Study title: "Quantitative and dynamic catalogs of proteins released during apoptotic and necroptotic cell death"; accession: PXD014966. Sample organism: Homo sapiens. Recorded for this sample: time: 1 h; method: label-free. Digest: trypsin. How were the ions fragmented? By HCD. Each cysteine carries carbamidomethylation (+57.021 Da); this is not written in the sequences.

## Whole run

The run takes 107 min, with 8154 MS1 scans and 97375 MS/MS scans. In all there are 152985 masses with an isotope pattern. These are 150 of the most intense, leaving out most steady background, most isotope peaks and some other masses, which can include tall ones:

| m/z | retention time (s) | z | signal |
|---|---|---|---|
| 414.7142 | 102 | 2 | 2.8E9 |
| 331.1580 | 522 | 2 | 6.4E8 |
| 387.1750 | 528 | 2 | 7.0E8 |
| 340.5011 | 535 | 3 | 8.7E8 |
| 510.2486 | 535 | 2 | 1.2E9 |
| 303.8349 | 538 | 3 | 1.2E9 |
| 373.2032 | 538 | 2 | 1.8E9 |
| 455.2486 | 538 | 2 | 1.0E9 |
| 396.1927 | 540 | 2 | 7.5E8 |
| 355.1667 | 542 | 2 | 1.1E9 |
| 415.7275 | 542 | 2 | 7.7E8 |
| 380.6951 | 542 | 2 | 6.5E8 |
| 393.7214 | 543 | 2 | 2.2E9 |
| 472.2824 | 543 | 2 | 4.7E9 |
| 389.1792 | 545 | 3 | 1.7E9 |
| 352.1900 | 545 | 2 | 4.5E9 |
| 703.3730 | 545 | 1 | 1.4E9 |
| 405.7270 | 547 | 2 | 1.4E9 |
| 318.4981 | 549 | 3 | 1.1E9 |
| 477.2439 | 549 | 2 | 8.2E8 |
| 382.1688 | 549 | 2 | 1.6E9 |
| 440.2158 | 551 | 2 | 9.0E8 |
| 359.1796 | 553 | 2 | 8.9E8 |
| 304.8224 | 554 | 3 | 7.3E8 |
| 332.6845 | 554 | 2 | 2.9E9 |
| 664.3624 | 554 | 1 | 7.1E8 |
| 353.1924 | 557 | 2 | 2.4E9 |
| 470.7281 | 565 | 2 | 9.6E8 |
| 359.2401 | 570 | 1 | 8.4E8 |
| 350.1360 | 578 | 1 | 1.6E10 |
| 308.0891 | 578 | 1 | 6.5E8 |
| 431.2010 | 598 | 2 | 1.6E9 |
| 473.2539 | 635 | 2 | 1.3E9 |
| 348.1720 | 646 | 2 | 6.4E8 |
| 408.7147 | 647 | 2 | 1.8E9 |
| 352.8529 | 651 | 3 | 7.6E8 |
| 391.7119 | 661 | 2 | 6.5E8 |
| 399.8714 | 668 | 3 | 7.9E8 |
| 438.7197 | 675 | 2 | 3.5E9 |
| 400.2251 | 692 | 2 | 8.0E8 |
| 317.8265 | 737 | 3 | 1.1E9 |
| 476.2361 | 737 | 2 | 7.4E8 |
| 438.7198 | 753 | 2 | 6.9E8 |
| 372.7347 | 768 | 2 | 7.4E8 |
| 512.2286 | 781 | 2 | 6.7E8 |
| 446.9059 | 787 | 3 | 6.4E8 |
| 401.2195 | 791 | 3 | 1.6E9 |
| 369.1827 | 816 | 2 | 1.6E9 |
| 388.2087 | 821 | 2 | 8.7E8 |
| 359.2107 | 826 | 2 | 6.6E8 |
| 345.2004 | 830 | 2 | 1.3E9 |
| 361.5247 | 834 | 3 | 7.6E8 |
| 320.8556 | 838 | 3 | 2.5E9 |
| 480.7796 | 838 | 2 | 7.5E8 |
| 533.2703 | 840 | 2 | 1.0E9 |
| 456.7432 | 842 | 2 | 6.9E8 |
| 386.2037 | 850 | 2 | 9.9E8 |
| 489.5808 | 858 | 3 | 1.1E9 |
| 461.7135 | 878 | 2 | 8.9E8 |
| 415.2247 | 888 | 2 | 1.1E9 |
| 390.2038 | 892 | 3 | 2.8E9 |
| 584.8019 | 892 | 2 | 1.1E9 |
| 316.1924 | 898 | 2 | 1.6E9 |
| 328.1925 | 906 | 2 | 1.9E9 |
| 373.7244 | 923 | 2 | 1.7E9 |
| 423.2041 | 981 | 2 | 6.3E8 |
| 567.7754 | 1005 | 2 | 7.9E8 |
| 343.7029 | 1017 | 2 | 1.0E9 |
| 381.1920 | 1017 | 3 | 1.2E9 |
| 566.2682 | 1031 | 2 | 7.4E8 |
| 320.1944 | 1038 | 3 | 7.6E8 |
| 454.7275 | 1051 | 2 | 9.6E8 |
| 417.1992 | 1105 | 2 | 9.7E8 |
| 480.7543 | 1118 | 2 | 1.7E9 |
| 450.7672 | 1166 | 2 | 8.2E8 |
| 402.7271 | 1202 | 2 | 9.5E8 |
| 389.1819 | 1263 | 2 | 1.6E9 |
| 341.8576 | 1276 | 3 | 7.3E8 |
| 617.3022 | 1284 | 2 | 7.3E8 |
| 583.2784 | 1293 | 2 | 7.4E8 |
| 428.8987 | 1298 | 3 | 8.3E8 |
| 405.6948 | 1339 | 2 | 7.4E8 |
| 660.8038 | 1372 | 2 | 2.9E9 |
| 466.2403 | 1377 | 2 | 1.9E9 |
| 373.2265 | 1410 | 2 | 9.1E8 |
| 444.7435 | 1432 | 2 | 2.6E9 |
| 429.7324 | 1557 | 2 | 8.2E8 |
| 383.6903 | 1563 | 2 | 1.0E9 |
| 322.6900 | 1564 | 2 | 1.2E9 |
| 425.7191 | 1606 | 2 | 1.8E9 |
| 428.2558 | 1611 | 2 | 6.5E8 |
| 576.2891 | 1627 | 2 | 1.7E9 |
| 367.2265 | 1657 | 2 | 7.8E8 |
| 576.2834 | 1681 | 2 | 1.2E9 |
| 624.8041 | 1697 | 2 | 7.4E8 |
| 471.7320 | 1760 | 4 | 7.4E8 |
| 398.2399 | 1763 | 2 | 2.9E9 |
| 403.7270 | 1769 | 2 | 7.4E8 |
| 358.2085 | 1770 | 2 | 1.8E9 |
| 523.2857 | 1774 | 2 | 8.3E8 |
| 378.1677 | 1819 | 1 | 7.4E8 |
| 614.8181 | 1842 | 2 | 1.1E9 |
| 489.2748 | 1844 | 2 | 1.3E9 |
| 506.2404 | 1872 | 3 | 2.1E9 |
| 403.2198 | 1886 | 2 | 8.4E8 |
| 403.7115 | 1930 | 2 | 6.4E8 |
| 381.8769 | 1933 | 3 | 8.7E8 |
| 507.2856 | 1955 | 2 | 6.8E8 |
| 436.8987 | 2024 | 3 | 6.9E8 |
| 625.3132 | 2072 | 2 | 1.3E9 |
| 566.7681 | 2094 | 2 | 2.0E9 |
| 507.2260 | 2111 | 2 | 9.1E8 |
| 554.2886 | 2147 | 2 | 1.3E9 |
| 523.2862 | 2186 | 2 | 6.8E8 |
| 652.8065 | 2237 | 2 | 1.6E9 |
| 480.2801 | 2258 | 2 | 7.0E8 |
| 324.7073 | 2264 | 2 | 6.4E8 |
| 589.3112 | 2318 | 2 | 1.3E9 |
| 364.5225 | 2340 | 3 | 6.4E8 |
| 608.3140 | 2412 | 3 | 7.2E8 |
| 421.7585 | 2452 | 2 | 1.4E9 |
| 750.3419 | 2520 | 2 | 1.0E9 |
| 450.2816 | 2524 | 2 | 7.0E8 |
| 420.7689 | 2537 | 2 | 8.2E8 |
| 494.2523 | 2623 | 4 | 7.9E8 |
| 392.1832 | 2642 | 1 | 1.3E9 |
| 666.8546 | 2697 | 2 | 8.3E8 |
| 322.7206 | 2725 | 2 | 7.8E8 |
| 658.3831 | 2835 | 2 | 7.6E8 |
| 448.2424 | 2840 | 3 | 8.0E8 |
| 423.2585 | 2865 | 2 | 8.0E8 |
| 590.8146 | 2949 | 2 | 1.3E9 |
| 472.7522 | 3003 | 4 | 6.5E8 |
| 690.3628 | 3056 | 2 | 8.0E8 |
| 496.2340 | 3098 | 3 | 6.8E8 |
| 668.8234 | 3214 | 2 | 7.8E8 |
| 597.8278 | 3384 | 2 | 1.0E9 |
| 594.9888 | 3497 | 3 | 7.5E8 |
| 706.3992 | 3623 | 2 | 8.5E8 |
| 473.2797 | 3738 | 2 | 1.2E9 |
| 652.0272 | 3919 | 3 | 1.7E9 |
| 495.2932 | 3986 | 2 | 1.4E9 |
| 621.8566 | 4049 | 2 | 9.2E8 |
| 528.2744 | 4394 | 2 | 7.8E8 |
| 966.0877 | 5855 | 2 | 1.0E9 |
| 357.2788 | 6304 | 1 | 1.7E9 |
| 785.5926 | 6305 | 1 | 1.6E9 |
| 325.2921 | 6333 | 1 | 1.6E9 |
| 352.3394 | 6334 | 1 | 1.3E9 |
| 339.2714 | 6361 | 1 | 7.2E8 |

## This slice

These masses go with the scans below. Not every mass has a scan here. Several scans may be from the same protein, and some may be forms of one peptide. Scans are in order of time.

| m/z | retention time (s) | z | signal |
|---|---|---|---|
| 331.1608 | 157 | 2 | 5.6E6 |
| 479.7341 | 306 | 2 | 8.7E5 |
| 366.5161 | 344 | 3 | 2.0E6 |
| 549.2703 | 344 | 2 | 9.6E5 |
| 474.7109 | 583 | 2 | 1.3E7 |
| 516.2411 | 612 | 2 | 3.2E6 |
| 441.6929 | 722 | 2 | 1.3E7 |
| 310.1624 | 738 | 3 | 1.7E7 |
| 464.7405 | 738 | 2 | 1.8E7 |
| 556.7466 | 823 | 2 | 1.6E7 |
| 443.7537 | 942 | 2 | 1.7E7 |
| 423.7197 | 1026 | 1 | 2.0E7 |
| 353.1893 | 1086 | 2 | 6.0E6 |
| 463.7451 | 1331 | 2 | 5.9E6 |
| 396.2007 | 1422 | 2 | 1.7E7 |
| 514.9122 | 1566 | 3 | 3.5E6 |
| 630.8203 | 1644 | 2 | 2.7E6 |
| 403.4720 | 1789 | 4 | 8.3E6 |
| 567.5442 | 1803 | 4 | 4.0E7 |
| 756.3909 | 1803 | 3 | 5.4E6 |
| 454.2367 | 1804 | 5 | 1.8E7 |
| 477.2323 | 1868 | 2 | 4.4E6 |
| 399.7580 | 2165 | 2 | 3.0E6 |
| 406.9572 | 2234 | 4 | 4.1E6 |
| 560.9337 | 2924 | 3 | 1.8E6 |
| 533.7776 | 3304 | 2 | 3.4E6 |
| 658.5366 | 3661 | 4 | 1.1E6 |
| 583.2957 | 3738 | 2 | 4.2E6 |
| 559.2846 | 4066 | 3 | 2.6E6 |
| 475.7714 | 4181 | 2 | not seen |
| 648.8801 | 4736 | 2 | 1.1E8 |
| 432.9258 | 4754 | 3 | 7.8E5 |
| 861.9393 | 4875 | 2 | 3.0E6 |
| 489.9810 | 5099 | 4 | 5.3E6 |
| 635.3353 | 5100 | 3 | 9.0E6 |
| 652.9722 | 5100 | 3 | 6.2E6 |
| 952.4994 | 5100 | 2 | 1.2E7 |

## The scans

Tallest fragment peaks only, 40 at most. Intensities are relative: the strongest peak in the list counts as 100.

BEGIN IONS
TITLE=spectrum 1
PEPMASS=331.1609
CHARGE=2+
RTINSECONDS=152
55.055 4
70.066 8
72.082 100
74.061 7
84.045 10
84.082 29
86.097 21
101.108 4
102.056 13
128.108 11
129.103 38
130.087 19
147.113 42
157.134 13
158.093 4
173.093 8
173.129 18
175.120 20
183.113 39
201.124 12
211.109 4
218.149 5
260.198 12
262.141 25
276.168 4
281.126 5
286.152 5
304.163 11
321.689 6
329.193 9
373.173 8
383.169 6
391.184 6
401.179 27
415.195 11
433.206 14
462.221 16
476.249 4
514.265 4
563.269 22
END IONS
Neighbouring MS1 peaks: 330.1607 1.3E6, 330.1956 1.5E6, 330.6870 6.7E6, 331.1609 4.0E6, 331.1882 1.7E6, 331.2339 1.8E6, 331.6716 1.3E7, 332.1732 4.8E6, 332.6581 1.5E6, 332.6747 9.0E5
Matched peaks: no assignments
Rank 1: none found

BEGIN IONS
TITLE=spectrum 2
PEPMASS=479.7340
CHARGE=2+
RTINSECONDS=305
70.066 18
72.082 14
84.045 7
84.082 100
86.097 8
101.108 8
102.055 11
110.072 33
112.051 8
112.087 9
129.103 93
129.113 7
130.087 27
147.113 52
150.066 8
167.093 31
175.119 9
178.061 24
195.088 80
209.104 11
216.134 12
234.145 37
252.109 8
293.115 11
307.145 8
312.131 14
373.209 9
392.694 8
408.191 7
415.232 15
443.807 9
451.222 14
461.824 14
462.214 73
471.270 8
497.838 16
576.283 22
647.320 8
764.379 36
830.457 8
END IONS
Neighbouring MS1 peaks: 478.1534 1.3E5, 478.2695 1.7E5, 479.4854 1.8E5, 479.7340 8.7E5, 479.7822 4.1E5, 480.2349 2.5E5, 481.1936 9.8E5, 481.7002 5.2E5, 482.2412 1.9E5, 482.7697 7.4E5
Matched peaks: 147.11 is y1 +K; 234.15 is y2 +S; 764.38 is y8; 451.22 is y9²⁺ +H; 195.09 is b2 +GH; 252.11 is b3 +G; 129.10 is y1-H2O; 130.09 is y1-NH3; 216.13 is y2-H2O; 167.09 is a2; 72.08 is imm(V); 84.05 is imm(E-H2O); 84.08 is imm(K-NH3); 101.11 is imm(K); 102.06 is imm(E); 110.07 is imm(H)
Rank 1: GHGSEASVSK - almost certain, 99%
From: Leucine zipper protein 1 (LUZP1, Q86V48)

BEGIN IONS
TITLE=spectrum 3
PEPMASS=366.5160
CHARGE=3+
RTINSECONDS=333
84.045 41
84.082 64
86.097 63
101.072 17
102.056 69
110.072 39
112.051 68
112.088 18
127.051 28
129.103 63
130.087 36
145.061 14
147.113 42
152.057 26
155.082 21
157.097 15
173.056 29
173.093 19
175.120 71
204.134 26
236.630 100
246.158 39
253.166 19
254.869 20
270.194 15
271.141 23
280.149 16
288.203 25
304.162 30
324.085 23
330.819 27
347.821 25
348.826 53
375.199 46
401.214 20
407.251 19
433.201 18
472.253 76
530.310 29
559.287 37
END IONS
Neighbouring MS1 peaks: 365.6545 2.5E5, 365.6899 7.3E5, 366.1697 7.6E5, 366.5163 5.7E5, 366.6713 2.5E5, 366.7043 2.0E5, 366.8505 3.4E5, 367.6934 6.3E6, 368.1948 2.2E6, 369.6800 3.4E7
Matched peaks: 175.12 is y1 +R; 304.16 is y2 +E; 433.20 is y3 +E; 270.19 is b2 +LR; 407.25 is b3 +H; 253.17 is b2-NH3; 84.05 is imm(E-H2O); 86.10 is imm(L/I); 102.06 is imm(E); 110.07 is imm(H); 112.09 is imm(R-NH3)
Rank 1: LRHEEEER - almost certain, 99%
From: GRB10-interacting GYF protein 2 (GIGYF2, Q6Y7W6)

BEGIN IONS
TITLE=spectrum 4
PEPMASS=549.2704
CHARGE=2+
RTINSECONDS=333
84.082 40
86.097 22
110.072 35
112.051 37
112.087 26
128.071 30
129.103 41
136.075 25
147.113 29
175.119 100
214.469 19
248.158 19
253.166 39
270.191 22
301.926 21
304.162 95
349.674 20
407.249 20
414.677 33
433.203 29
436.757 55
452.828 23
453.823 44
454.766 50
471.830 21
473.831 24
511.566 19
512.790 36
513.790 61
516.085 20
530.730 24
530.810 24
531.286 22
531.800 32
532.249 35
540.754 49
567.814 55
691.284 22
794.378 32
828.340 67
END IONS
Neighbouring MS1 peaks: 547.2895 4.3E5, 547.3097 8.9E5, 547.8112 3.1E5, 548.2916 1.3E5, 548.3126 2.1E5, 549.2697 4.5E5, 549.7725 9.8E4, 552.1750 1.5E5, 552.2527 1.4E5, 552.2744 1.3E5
The same neutral mass as scan 3, in a different charge state and at about the same time. Recurring here: that scan's b2, b3, y1, y2 and y3.
Matched peaks: 175.12 is y1 +R; 304.16 is y2 +E; 433.20 is y3 +E; 691.28 is y5 +EE; 828.34 is y6 +H; 414.68 is y6²⁺; 270.19 is b2 +LR; 407.25 is b3 +H; 794.38 is b6 +EEE; 253.17 is b2-NH3; 540.75 is p-NH3²⁺; 86.10 is imm(L/I); 110.07 is imm(H); 112.09 is imm(R-NH3)
Rank 1: LRHEEEER - almost certain, 98%
From: GRB10-interacting GYF protein 2 (GIGYF2, Q6Y7W6)

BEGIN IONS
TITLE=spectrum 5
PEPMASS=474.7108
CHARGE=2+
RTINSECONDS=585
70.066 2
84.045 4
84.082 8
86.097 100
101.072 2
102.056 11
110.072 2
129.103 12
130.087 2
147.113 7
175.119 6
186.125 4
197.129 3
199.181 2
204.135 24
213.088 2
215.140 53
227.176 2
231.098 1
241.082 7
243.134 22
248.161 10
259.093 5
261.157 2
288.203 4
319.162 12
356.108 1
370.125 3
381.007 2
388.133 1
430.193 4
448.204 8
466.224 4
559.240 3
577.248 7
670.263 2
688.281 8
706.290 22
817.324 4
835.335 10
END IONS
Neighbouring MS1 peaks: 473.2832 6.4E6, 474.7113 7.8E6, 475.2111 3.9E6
Matched peaks: 147.11 is y1 +K; 204.14 is y2 +G; 319.16 is y3 +D; 448.20 is y4 +E; 577.25 is y5 +E; 706.29 is y6 +E; 835.34 is y7 +E; 243.13 is b2 +LE; 129.10 is y1-H2O; 130.09 is y1-NH3; 186.13 is y2-H2O; 430.19 is y4-H2O; 559.24 is y5-H2O; 688.28 is y6-H2O; 817.32 is y7-H2O; 215.14 is a2; 231.10 is internal EE-CO; 241.08 is internal EE-H2O; 259.09 is internal EE; 84.05 is imm(E-H2O); 84.08 is imm(K-NH3); 86.10 is imm(L/I); 102.06 is imm(E)
Rank 1: LEEEEDGK - almost certain, 99%
From: DNA topoisomerase 1 (TOP1, P11387)

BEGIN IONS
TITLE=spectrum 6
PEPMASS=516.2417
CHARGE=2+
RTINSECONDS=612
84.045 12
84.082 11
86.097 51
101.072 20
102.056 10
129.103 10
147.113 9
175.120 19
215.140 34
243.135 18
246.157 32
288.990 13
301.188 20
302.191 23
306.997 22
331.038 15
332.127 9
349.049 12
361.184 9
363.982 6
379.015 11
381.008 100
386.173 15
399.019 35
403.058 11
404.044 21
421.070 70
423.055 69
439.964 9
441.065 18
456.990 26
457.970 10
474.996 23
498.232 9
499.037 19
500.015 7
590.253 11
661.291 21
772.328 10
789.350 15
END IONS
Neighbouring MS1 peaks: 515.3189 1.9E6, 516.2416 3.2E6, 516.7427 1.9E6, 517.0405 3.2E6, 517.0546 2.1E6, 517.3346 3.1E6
Matched peaks: 175.12 is y1 +R; 246.16 is y2 +A; 361.18 is y3 +D; 590.25 is y5 +ND; 661.29 is y6 +A; 789.35 is y7 +Q; 243.14 is b2 +LE; 772.33 is y7-NH3; 386.17 is y7-H2O²⁺; 215.14 is a2; 84.05 is imm(E-H2O); 86.10 is imm(L/I); 101.07 is imm(Q); 102.06 is imm(E)
Rank 1: LEQANDDAR - almost certain, 99%
From: Trafficking protein particle complex subunit 5 (TRAPPC5, Q8IUR0)

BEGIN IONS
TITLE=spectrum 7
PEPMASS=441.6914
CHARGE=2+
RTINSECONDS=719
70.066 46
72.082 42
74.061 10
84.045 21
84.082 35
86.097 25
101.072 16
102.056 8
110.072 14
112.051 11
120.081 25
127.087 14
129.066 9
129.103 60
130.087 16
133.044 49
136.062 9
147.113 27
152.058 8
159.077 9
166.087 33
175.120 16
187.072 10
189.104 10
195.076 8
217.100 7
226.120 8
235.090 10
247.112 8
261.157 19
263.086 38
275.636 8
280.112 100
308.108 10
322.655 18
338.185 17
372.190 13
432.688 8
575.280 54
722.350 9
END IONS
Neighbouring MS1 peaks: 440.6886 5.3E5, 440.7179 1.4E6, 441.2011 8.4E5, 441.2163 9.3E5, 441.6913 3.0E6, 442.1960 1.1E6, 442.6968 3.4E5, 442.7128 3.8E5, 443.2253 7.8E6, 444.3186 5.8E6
Matched peaks: 147.11 is y1 +K; 261.16 is y2 +N; 575.28 is y5 +GEQ; 722.35 is y6 +F; 308.11 is b2 +CF; 129.10 is y1-H2O; 130.09 is y1-NH3; 372.19 is y3-NH3; 133.04 is a1; 280.11 is a2; 432.69 is p-H2O²⁺; 84.05 is imm(E-H2O); 84.08 is imm(K-NH3); 101.07 is imm(Q); 102.06 is imm(E); 120.08 is imm(F)
Rank 1: CFGEQNK - almost certain, 99%
From: Aminoacyl tRNA synthase complex-interacting multifunctional protein 2 (AIMP2, Q13155)

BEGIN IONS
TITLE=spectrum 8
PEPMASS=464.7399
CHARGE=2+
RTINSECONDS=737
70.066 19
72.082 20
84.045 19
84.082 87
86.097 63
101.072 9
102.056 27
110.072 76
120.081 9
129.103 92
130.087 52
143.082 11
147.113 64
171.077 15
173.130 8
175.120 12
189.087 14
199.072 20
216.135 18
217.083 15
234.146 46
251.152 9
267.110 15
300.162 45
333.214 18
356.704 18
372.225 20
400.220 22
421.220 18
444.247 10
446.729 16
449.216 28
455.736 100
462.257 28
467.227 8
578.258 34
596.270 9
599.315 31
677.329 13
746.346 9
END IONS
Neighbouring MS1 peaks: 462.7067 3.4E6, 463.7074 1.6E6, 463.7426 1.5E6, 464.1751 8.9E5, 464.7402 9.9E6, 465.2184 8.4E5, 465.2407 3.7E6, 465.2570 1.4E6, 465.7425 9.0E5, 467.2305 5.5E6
Matched peaks: 147.11 is y1 +K; 234.15 is y2 +S; 333.21 is y3 +V; 462.26 is y4 +E; 599.32 is y5 +H; 300.16 is y5²⁺; 356.70 is y6²⁺ +L; 400.22 is y7²⁺ +S; 217.08 is b2 +ES; 467.23 is b4 +LH; 596.27 is b5 +E; 129.10 is y1-H2O; 130.09 is y1-NH3; 216.14 is y2-H2O; 444.25 is y4-H2O; 199.07 is b2-H2O; 449.22 is b4-H2O; 578.26 is b5-H2O; 677.33 is b6-H2O; 102.06 is a1; 189.09 is a2; 455.74 is p-H2O²⁺; 251.15 is internal LH; 267.11 is internal HE; 72.08 is imm(V); 84.05 is imm(E-H2O); 84.08 is imm(K-NH3); 86.10 is imm(L/I); 110.07 is imm(H)
Rank 1: ESLHEVSK - almost certain, 99%
From: Mitochondrial import inner membrane translocase subunit TIM44 (TIMM44, O43615)

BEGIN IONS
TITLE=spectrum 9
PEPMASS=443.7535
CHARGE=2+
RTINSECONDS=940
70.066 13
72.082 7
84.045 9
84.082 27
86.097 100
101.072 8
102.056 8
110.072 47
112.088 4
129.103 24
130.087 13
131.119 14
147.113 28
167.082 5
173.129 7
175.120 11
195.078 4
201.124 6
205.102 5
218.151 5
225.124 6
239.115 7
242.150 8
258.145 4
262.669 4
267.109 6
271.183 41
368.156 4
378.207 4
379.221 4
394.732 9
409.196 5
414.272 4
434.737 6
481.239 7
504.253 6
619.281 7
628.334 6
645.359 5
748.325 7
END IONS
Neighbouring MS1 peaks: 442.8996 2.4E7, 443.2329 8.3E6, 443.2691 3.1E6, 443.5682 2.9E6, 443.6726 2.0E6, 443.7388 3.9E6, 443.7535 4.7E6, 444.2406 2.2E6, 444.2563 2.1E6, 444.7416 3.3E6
Matched peaks: 147.11 is y1 +K; 645.36 is y5; 242.15 is b2 +QL; 129.10 is y1-H2O; 130.09 is y1-NH3; 258.15 is y2-H2O; 628.33 is y5-NH3; 225.12 is b2-NH3; 481.24 is b4-NH3; 101.07 is a1; 84.05 is imm(E-H2O); 84.08 is imm(K-NH3); 86.10 is imm(L/I); 102.06 is imm(E)
Rank 1: QLQQLEK - about even, 55%
From: GRB10-interacting GYF protein 2 (GIGYF2, Q6Y7W6) (or a close relative), if the peptide is right

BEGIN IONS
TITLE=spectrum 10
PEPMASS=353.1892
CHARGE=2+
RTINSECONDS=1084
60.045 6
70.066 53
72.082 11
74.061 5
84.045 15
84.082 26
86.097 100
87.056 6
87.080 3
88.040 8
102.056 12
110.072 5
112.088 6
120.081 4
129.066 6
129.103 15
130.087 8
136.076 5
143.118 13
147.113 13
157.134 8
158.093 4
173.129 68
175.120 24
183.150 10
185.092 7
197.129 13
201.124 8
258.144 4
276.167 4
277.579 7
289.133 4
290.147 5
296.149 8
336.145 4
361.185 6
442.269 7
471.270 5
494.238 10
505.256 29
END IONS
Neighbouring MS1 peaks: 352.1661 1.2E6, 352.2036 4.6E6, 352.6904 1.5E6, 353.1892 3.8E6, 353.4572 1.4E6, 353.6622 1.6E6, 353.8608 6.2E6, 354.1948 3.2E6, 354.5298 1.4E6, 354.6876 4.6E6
Matched peaks: no assignments
Rank 1: no reliable match

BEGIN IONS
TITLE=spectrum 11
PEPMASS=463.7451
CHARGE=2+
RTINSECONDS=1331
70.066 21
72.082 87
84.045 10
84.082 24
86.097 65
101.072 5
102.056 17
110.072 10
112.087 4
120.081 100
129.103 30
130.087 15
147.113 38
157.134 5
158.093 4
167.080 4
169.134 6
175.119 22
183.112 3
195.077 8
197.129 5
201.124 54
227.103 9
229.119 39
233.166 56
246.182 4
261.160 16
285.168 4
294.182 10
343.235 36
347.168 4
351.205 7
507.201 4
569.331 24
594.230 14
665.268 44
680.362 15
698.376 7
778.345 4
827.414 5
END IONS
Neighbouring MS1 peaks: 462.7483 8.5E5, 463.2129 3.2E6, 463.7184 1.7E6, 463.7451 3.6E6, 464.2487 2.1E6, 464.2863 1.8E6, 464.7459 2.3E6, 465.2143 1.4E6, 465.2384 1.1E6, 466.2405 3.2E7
Matched peaks: 147.11 is y1 +K; 246.18 is y2 +V; 343.24 is y3 +P; 569.33 is y5 +PE; 285.17 is y5²⁺; 698.38 is y6 +E; 827.41 is y7 +E; 229.12 is b2 +VE; 129.10 is y1-H2O; 130.09 is y1-NH3; 680.36 is y6-H2O; 201.12 is a2; 169.13 is internal PV-CO; 197.13 is internal PV; 227.10 is internal EP; 70.07 is imm(P); 72.08 is imm(V); 84.05 is imm(E-H2O); 84.08 is imm(K-NH3); 102.06 is imm(E)
Rank 1: VEEPEPVK - almost certain, 99%
From: SKA complex subunit 1 (SKA1, Q96BD8)

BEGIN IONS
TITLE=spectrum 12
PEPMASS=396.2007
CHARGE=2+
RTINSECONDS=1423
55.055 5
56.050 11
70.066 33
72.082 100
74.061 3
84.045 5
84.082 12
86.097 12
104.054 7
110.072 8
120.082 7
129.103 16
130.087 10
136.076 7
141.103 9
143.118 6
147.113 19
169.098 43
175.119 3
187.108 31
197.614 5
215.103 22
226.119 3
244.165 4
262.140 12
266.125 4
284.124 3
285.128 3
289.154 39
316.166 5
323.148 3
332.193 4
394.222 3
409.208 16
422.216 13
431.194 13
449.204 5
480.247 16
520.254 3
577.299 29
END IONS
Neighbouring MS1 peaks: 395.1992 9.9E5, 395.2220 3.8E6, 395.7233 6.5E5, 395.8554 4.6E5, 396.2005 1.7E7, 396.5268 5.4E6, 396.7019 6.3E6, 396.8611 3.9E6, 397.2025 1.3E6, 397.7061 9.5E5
Matched peaks: 147.11 is y1 +K; 262.14 is y2 +D; 409.21 is y3 +F; 480.25 is y4 +A; 577.30 is y5 +P; 289.15 is y5²⁺; 215.10 is b2 +VD; 129.10 is y1-H2O; 130.09 is y1-NH3; 187.11 is a2; 141.10 is internal PA-CO; 169.10 is internal PA; 284.12 is internal DPA; 316.17 is internal PAF; 431.19 is internal DPAF; 70.07 is imm(P); 72.08 is imm(V); 84.08 is imm(K-NH3); 120.08 is imm(F)
Rank 1: VDPAFDK - almost certain, 99%
From: Mitochondrial import inner membrane translocase subunit TIM44 (TIMM44, O43615)

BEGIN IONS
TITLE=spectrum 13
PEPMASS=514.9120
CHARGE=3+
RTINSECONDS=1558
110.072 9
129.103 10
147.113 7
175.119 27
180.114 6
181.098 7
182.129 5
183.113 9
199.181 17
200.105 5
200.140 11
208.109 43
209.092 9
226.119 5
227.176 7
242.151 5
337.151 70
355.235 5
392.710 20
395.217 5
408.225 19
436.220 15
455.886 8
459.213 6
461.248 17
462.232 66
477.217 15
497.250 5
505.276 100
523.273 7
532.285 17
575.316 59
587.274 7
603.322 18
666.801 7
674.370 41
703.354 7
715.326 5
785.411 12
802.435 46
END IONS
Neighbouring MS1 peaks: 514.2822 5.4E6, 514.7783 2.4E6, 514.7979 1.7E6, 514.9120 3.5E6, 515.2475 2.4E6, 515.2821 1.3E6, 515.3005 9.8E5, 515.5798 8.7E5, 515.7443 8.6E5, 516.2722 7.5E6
Matched peaks: 175.12 is y1 +R; 459.21 is y3 +HM[+15.9949]; 587.27 is y4 +Q; 666.80 is y11²⁺; 715.33 is y12²⁺ +P; 477.22 is y12³⁺; 395.22 is y3-CH4SO; 523.27 is y4-CH4SO; 110.07 is imm(H)
Rank 1: IPGEETDTIQHM[+15.9949]R - highly likely, 90%
From: Carnitine O-palmitoyltransferase 1, liver isoform (CPT1A, P50416)

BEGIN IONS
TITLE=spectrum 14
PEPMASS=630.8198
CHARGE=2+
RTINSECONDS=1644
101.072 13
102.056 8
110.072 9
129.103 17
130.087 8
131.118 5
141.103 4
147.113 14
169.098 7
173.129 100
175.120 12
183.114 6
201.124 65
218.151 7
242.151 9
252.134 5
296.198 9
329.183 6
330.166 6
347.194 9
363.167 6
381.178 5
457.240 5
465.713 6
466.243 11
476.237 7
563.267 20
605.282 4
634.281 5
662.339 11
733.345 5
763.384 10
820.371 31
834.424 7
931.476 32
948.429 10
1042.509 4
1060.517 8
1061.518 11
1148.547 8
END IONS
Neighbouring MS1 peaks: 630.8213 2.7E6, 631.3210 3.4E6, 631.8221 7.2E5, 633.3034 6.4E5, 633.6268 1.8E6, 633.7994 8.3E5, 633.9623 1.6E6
Matched peaks: 147.11 is y1 +K; 218.15 is y2 +A; 347.19 is y3 +E; 476.24 is y4 +E; 563.27 is y5 +S; 662.34 is y6 +V; 763.38 is y7 +T; 834.42 is y8 +A; 931.48 is y9 +P; 466.24 is y9²⁺; 1060.52 is y10 +E; 201.12 is b2 +TV; 330.17 is b3 +E; 129.10 is y1-H2O; 130.09 is y1-NH3; 329.18 is y3-H2O; 457.24 is y9-H2O²⁺; 1042.51 is y10-H2O; 183.11 is b2-H2O; 173.13 is a2; 141.10 is internal PA-CO; 169.10 is internal PA; 102.06 is imm(E)
Rank 1: TVEPATVSEEAK - almost certain, 99%
From: Msx2-interacting protein (SPEN, Q96T58)

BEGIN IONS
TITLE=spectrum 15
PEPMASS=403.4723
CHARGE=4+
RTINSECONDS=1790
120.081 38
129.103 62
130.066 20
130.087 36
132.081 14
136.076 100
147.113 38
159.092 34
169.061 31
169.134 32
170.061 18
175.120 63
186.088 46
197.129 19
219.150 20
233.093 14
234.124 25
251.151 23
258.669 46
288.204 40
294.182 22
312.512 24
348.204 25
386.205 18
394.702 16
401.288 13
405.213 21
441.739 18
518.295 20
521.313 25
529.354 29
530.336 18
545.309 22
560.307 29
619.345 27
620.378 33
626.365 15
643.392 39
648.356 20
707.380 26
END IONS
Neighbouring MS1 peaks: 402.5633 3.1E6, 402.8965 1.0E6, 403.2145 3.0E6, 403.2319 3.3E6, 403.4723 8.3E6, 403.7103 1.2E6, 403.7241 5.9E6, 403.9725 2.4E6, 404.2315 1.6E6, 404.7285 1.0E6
Matched peaks: 147.11 is y1 +K; 648.36 is y6; 441.74 is y8²⁺ +PH; 348.20 is b3 +PLH; 129.10 is y1-H2O; 130.09 is y1-NH3; 159.09 is y3-H2O²⁺; 405.21 is b8-NH3²⁺
Rank 1: PLHPVANPHAEISTK - about even, 60%
From: Cell growth-regulating nucleolar protein (LYAR, Q9NX58), if the peptide is right

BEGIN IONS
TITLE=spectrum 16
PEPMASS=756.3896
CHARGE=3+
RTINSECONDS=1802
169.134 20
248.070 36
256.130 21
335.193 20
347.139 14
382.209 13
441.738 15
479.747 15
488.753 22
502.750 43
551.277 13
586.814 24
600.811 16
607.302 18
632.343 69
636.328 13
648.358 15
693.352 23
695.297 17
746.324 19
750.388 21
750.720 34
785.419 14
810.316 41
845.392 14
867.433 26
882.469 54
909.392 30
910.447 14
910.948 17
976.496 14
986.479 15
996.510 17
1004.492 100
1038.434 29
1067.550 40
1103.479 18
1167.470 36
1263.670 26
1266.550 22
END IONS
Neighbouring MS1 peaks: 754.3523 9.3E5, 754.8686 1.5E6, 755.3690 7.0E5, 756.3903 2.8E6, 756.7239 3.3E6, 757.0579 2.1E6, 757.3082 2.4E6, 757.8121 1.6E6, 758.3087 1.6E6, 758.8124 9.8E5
Matched peaks: 335.19 is y3 +STK; 648.36 is y6 +AEI; 785.42 is y7 +H; 882.47 is y8 +P; 441.74 is y8²⁺; 996.51 is y9 +N; 1067.55 is y10 +A; 1263.67 is y12 +PV; 632.34 is y12²⁺; 867.43 is b7; 1004.49 is b8 +H; 502.75 is b8²⁺; 551.28 is b9²⁺ +P; 600.81 is b10²⁺ +V; 636.33 is b11²⁺ +A; 693.35 is b12²⁺ +N; 910.45 is b16²⁺; 986.48 is b8-H2O; 976.50 is a8; 750.39 is p-H2O³⁺; 750.72 is p-NH3³⁺; 382.21 is internal PVAN; 910.95 is b16²⁺ isotope
Rank 1: EQDQRPLHPVANPHAEISTK - almost certain, 99%
From: Cell growth-regulating nucleolar protein (LYAR, Q9NX58)

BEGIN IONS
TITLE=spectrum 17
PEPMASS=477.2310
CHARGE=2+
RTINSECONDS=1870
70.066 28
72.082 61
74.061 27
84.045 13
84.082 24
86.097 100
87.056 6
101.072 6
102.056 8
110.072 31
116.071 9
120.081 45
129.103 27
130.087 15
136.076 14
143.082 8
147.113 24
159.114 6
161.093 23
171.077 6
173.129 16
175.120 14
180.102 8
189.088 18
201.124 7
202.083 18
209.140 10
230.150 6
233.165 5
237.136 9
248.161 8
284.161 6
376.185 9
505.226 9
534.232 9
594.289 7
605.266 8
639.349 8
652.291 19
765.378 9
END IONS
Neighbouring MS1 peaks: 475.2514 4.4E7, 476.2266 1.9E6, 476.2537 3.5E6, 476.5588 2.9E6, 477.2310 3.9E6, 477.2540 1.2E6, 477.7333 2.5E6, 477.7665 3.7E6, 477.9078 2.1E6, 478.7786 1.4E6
Matched peaks: 147.11 is y1 +K; 376.19 is y3 +ND; 505.23 is y4 +E; 652.29 is y5 +F; 765.38 is y6 +L; 189.09 is b2 +TS; 129.10 is y1-H2O; 130.09 is y1-NH3; 171.08 is b2-H2O; 284.16 is b3-H2O; 74.06 is a1; 161.09 is a2; 173.13 is internal SL-CO; 201.12 is internal SL; 84.05 is imm(E-H2O); 84.08 is imm(K-NH3); 86.10 is imm(L/I); 87.06 is imm(N); 102.06 is imm(E); 120.08 is imm(F)
Rank 1: TSLFENDK - almost certain, 99%
From: Leucine zipper protein 1 (LUZP1, Q86V48)

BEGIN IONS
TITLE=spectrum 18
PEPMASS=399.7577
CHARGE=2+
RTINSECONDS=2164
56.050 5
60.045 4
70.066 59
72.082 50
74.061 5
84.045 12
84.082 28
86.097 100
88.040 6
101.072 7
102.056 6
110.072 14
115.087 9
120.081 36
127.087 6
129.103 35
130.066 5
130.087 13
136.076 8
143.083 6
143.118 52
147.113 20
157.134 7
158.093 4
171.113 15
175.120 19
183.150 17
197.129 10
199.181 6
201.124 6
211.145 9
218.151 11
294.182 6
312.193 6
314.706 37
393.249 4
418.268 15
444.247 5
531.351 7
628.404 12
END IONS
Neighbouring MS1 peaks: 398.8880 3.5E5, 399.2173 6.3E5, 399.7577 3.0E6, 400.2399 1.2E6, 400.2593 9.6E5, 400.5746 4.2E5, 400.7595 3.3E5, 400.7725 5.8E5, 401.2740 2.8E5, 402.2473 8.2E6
Matched peaks: 147.11 is y1 +K; 218.15 is y2 +A; 418.27 is y4 +TV; 531.35 is y5 +L; 628.40 is y6 +P; 314.71 is y6²⁺; 171.11 is b2 +AV; 129.10 is y1-H2O; 130.09 is y1-NH3; 201.12 is y2-NH3; 143.12 is a2; 183.15 is internal PL-CO; 197.13 is internal VP; 211.15 is internal PL; 294.18 is internal PLT-H2O; 312.19 is internal PLT; 70.07 is imm(P); 72.08 is imm(V); 74.06 is imm(T); 84.08 is imm(K-NH3); 86.10 is imm(L/I)
Rank 1: AVPLTVAK - almost certain, 99%
From: Target of EGR1 protein 1 (TOE1, Q96GM8)

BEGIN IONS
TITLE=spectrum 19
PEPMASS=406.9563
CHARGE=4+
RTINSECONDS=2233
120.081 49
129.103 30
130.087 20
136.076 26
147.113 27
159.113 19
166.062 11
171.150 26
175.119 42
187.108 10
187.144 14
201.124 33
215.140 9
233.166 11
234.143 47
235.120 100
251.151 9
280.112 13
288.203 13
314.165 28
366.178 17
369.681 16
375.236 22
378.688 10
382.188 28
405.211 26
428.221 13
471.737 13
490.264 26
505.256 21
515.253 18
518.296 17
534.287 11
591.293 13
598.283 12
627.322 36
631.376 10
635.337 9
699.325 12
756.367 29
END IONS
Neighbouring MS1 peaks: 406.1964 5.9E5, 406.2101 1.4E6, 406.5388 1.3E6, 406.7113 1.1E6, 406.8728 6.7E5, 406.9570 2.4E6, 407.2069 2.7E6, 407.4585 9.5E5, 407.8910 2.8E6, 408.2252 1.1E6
Matched peaks: 175.12 is y1 +R; 288.20 is y2 +I; 375.24 is y3 +S; 490.26 is y4 +D; 627.32 is y5 +H; 314.17 is y5²⁺; 756.37 is y6 +E; 378.69 is y6²⁺; 428.22 is y7²⁺ +V; 471.74 is y8²⁺ +S; 515.25 is y9²⁺ +S; 235.12 is b2 +PH; 382.19 is b3 +F; 369.68 is y6-H2O²⁺; 159.11 is internal SV-CO; 187.11 is internal SV; 187.14 is internal IT-CO; 201.12 is internal SI; 215.14 is internal IT; 366.18 is internal VEH; 120.08 is imm(F)
Rank 1: PHFITSSVEHDSIR - almost certain, 99%
From: Selenocysteine lyase (SCLY, Q96I15)

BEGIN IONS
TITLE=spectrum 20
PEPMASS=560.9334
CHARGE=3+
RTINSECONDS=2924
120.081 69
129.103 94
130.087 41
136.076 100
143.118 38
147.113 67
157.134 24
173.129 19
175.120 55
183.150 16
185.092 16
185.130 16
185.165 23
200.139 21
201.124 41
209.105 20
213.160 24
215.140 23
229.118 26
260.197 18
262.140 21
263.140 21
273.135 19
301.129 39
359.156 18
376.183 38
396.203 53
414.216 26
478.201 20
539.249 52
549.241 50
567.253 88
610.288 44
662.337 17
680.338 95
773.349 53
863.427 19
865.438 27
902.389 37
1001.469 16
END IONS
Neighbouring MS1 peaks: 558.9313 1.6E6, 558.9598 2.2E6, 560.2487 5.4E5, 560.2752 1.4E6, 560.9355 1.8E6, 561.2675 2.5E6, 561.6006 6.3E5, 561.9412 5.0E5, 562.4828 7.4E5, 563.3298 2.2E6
Matched peaks: 147.11 is y1 +K; 262.14 is y2 +D; 376.18 is y3 +N; 539.25 is y4 +Y; 610.29 is y5 +A; 773.35 is y6 +Y; 902.39 is y7 +E; 1001.47 is y8 +V; 209.11 is b2 +HA; 567.25 is b6; 680.34 is b7 +I; 129.10 is y1-H2O; 130.09 is y1-NH3; 359.16 is y3-NH3; 478.20 is b5-H2O; 549.24 is b6-H2O; 157.13 is internal AI-CO; 185.13 is internal AI; 185.17 is internal IV-CO; 201.12 is internal VE-CO; 213.16 is internal IV; 229.12 is internal VE; 136.08 is imm(Y)
Rank 1: HAEASAIVEYAYNDK - almost certain, 99%
From: Pumilio homolog 3 (PUM3, Q15397)

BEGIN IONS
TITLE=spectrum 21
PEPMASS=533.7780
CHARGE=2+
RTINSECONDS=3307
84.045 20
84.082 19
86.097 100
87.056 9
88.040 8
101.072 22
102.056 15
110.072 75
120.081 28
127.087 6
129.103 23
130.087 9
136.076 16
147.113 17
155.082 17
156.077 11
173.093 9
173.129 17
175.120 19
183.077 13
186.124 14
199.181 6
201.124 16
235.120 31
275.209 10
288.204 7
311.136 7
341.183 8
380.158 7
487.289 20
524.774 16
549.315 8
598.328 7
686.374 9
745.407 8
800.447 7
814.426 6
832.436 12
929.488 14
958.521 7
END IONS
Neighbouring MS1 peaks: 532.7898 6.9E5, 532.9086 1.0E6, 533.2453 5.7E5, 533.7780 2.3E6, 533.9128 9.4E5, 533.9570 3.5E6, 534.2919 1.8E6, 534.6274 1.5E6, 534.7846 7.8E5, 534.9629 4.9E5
Matched peaks: no assignments
Rank 1: no peptide assigned

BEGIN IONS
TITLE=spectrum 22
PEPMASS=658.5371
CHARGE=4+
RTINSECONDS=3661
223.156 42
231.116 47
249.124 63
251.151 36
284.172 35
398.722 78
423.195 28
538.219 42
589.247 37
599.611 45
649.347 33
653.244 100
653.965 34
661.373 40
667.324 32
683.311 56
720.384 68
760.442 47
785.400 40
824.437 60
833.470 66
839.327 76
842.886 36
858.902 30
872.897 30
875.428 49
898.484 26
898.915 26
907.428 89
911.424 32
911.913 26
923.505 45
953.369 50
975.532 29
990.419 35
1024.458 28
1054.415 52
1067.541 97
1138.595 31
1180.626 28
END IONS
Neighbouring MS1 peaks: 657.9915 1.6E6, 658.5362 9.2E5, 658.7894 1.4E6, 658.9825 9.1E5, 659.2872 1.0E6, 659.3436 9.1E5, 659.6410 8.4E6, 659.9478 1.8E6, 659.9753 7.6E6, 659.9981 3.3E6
Matched peaks: 284.17 is y2 +HK; 785.40 is y6; 898.48 is y7 +I; 842.89 is y13²⁺; 911.42 is y14²⁺ +H; 1024.46 is y16²⁺ +PE; 683.31 is y16³⁺; 653.24 is b10-H2O²⁺; 249.12 is a2
Rank 1: EFFCPEHSECICHICLVEHK - highly likely, 90%
From: E3 ubiquitin/ISG15 ligase TRIM25 (TRIM25, Q14258)

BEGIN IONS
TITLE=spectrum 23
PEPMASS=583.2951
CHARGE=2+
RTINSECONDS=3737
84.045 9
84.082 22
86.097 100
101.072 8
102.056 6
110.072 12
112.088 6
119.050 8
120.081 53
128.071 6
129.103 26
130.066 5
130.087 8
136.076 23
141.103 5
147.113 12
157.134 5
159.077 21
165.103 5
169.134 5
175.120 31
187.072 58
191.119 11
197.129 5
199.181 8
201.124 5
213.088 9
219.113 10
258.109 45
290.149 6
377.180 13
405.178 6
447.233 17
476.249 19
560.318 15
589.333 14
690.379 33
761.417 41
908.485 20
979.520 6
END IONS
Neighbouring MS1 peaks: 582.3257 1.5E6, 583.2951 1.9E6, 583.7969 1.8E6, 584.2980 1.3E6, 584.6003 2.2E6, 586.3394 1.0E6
Matched peaks: 175.12 is y1 +R; 290.15 is y2 +D; 377.18 is y3 +S; 476.25 is y4 +V; 589.33 is y5 +L; 690.38 is y6 +T; 761.42 is y7 +A; 908.49 is y8 +F; 979.52 is y9 +A; 187.07 is b2 +DA; 258.11 is b3 +A; 405.18 is b4 +F; 159.08 is a2; 191.12 is internal AF-CO; 219.11 is internal AF; 86.10 is imm(L/I); 112.09 is imm(R-NH3); 120.08 is imm(F)
Rank 1: DAAFATLVSDR - almost certain, 99%
From: Nuclear pore complex protein Nup85 (NUP85, Q9BW27)

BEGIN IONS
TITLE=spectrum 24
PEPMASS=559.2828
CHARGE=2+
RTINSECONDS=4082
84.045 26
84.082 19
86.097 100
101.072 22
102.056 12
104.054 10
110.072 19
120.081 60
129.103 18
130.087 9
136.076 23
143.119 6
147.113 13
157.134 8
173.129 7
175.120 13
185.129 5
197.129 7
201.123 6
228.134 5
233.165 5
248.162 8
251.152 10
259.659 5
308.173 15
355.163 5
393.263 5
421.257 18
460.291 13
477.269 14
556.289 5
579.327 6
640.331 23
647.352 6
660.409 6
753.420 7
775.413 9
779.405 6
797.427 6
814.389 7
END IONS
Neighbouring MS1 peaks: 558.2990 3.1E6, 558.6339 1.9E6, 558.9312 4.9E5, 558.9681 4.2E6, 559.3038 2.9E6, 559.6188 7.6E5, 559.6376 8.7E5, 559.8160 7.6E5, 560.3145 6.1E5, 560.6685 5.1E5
Matched peaks: 147.11 is y1 +K; 259.66 is y4²⁺ +TRN; 647.35 is y5 +E; 228.13 is b2 +QV; 129.10 is y1-H2O; 130.09 is y1-NH3; 101.07 is a1; 84.05 is imm(E-H2O); 84.08 is imm(K-NH3); 102.06 is imm(E)
Rank 1: QVENETRNK - about even, 55%; QVQDESQRK - less likely, 30%
The evidence is split between these peptides.
From: Leucine zipper protein 1 (LUZP1, Q86V48), if the peptide is right

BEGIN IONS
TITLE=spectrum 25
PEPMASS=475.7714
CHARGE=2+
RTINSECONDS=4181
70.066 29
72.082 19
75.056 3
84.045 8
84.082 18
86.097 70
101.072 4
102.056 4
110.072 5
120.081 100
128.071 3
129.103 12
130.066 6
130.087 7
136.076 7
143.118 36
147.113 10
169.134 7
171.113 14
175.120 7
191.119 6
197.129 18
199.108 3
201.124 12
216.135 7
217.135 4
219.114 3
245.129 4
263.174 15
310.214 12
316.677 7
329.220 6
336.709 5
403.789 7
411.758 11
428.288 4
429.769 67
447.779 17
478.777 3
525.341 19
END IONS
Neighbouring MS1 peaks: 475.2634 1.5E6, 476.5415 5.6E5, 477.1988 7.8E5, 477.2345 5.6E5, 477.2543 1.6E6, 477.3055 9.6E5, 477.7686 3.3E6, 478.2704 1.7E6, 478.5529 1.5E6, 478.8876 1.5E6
Matched peaks: no assignments
Rank 1: no reliable match

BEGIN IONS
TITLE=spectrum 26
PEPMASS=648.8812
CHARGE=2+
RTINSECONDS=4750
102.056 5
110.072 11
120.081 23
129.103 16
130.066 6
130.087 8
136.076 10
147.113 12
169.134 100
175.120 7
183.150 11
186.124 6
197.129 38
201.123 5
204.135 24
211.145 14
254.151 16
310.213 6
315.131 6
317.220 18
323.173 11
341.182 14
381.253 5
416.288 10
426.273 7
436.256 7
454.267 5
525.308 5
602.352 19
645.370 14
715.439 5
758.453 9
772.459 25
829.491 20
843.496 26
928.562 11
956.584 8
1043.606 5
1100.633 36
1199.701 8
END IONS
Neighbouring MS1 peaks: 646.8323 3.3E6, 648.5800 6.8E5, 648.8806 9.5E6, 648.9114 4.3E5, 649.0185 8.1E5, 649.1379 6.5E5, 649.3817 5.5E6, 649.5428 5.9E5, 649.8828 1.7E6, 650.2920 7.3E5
Matched peaks: 147.11 is y1 +K; 204.14 is y2 +G; 317.22 is y3 +L; 416.29 is y4 +V; 602.35 is y6 +GE; 715.44 is y7 +I; 772.46 is y8 +G; 843.50 is y9 +A; 956.58 is y10 +L; 1043.61 is y11 +S; 1100.63 is y12 +G; 1199.70 is y13 +V; 197.13 is b2 +PV; 254.15 is b3 +G; 341.18 is b4 +S; 454.27 is b5 +L; 525.31 is b6 +A; 129.10 is y1-H2O; 130.09 is y1-NH3; 186.12 is y2-H2O; 323.17 is b4-H2O; 436.26 is b5-H2O; 169.13 is a2; 426.27 is a5; 201.12 is internal SL; 102.06 is imm(E)
Rank 1: PVGSLAGIGEVLGK - highly likely, 90%
From: Barrier-to-autointegration factor (BANF1, O75531)

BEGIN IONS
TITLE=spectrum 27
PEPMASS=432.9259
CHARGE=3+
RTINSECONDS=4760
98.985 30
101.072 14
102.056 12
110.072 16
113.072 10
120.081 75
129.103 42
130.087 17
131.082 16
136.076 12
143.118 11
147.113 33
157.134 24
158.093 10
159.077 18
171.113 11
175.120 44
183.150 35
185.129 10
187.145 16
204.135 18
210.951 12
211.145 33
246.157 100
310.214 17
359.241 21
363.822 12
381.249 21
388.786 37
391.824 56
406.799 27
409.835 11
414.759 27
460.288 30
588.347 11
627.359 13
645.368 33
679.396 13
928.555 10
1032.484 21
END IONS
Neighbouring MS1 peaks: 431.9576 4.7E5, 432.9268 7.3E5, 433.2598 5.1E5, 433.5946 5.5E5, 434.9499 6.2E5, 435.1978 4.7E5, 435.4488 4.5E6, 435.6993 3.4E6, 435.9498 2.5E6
Matched peaks: 175.12 is y1 +R; 246.16 is y2 +A; 359.24 is y3 +L; 460.29 is y4 +T; 588.35 is y5 +Q; 645.37 is y6 +G; 928.56 is y9 +VAI; 159.08 is b2 +AS; 158.09 is y1-NH3; 627.36 is y6-H2O; 131.08 is a2; 310.21 is internal PLV; 381.25 is internal PLVA; 101.07 is imm(Q)
Rank 1: ASPLVAIGQTLAR - almost certain, 99%
From: Ribosome biogenesis protein SLX9 homolog (SLX9, Q9NSI2)

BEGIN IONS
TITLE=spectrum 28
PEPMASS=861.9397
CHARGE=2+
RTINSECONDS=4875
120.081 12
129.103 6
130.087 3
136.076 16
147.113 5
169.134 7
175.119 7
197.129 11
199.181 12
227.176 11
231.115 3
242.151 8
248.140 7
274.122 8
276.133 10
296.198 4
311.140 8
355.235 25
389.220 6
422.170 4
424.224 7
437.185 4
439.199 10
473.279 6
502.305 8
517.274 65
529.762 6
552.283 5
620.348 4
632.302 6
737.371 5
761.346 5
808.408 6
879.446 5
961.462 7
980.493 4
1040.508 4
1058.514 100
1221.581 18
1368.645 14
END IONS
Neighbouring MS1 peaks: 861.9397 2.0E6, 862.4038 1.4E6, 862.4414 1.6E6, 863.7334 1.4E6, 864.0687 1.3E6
Matched peaks: 175.12 is y1 +R; 517.27 is y5; 632.30 is y6 +D; 761.35 is y7 +E; 961.46 is y9 +SL; 1058.51 is y10 +P; 529.76 is y10²⁺; 1221.58 is y11 +Y; 1368.65 is y12 +F; 227.18 is b2 +LL; 355.24 is b3 +Q; 502.31 is b4 +F; 1040.51 is y10-H2O; 199.18 is a2; 242.15 is internal LQ; 248.14 is internal QF-CO; 276.13 is internal QF; 311.14 is internal FY; 389.22 is internal LQF; 439.20 is internal QFY; 552.28 is internal LQFY; 120.08 is imm(F); 136.08 is imm(Y)
Rank 1: LLQFYPSLEDPASSR - almost certain, 99%
From: Linker for activation of T-cells family member 2 (LAT2, Q9GZY6)

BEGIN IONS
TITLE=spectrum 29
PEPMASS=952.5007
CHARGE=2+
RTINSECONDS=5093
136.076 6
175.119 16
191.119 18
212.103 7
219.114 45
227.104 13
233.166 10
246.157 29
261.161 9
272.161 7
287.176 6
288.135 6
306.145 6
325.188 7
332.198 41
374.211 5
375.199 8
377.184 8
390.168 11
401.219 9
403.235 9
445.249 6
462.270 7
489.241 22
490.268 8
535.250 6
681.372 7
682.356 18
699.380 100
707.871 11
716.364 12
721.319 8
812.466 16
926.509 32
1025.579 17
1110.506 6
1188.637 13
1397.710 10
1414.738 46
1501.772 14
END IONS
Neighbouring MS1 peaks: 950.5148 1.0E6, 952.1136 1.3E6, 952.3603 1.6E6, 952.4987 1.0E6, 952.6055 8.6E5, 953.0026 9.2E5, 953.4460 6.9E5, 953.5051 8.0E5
Matched peaks: 375.20 is y4; 489.24 is y5 +N; 699.38 is y7 +PI; 812.47 is y8 +L; 926.51 is y9 +N; 1025.58 is y10 +V; 1188.64 is y11 +Y; 1414.74 is y13 +PE; 707.87 is y13²⁺; 1501.77 is y14 +S; 219.11 is b2 +AF; 332.20 is b3 +L; 403.24 is b4 +A; 490.27 is b5 +S; 716.36 is b7 +PE; 682.36 is y7-NH3; 1397.71 is y13-NH3; 191.12 is a2; 462.27 is a5; 227.10 is internal PE; 233.17 is internal FL-CO; 261.16 is internal FL; 272.16 is internal LAS; 325.19 is internal NLP; 377.18 is internal YVN; 390.17 is internal PEY; 136.08 is imm(Y)
Rank 1: AFLASPEYVNLPINGNGK - almost certain, 99%
From: Glutathione S-transferase P (GSTP1, P09211)

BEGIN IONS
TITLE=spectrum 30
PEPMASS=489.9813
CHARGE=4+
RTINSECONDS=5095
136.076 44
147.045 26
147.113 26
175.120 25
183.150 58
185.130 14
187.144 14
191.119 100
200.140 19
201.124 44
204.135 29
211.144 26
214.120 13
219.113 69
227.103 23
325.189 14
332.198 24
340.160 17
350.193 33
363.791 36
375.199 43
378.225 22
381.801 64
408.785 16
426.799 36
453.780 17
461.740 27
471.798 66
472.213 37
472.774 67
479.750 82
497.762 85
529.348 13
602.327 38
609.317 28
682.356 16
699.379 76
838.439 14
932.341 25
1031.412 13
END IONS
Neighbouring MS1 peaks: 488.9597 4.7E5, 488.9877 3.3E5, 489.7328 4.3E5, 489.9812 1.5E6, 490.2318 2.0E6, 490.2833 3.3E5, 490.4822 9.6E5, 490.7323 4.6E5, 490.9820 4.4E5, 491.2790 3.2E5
Against scan 29, the neutral mass is about 52.91 Da heavier. Shared peaks include that scan's b2, b3, y4 and y7.
Matched peaks: 147.11 is y1 +K; 204.14 is y2 +G; 375.20 is y4 +GN; 602.33 is y6 +IN; 699.38 is y7 +P; 350.19 is y7²⁺; 219.11 is b2 +AF; 332.20 is b3 +L; 932.34 is b8; 1031.41 is b9 +V; 472.21 is y5-NH3; 682.36 is y7-NH3; 191.12 is a2; 325.19 is internal NLP; 136.08 is imm(Y)
Rank 1: AFLASPEYVNLPINGNGK with an iron(III) ion in place of three protons (+52.911 Da) (unlocalised) - highly likely, 90%
From: Glutathione S-transferase P (GSTP1, P09211)

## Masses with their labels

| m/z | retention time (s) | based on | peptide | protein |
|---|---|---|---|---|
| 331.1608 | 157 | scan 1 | unassigned | - |
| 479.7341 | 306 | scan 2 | GHGSEASVSK | LUZP1 |
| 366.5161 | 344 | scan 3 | LRHEEEER | GIGYF2 |
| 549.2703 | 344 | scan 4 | LRHEEEER | GIGYF2 |
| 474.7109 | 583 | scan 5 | LEEEEDGK | TOP1 |
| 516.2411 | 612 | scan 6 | LEQANDDAR | TRAPPC5 |
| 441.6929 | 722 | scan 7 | CFGEQNK | AIMP2 |
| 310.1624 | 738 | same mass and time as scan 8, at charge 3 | ESLHEVSK | TIMM44 |
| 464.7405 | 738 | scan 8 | ESLHEVSK | TIMM44 |
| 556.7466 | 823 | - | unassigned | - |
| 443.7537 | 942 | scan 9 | QLQQLEK (uncertain) | GIGYF2 (or a close relative), if the peptide is right |
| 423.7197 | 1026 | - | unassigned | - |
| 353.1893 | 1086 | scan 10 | unassigned | - |
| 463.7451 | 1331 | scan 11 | VEEPEPVK | SKA1 |
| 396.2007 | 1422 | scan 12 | VDPAFDK | TIMM44 |
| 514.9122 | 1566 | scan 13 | IPGEETDTIQHM[+15.9949]R | CPT1A |
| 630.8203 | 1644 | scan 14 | TVEPATVSEEAK | SPEN |
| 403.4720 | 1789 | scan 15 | PLHPVANPHAEISTK (uncertain) | LYAR, if the peptide is right |
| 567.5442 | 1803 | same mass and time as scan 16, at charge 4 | EQDQRPLHPVANPHAEISTK | LYAR |
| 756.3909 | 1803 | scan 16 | EQDQRPLHPVANPHAEISTK | LYAR |
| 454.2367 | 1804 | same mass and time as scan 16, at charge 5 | EQDQRPLHPVANPHAEISTK | LYAR |
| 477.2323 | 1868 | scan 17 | TSLFENDK | LUZP1 |
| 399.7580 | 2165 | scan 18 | AVPLTVAK | TOE1 |
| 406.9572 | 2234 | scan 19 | PHFITSSVEHDSIR | SCLY |
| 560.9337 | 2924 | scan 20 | HAEASAIVEYAYNDK | PUM3 |
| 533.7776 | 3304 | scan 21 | unassigned | - |
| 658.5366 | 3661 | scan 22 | EFFCPEHSECICHICLVEHK | TRIM25 |
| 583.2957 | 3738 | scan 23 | DAAFATLVSDR | NUP85 |
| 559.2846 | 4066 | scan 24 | QVENETRNK (uncertain) | LUZP1, if the peptide is right |
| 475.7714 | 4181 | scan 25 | unassigned | - |
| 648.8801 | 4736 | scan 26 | PVGSLAGIGEVLGK | BANF1 |
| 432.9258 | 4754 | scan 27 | ASPLVAIGQTLAR | SLX9 |
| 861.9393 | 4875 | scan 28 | LLQFYPSLEDPASSR | LAT2 |
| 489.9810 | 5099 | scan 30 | AFLASPEYVNLPINGNGK + an iron(III) ion in place of three protons (+52.911 Da) (site open) | GSTP1 |
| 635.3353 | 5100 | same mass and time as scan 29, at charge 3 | AFLASPEYVNLPINGNGK | GSTP1 |
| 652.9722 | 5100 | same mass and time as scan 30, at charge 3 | AFLASPEYVNLPINGNGK plus an iron(III) ion in place of three protons (+52.911 Da), site not determined | GSTP1 |
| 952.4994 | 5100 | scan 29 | AFLASPEYVNLPINGNGK | GSTP1 |

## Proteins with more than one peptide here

- Scans 2 and 17: 2 peptides of Leucine zipper protein 1 (LUZP1, Q86V48). These scans cover residues 378-387 and 702-709 of its 1076 residues. Scan 24 may belong here too.
- Scans 8 and 12: 2 peptides of Mitochondrial import inner membrane translocase subunit TIM44 (TIMM44, O43615). These scans cover residues 131-138 and 306-312 of its 452 residues.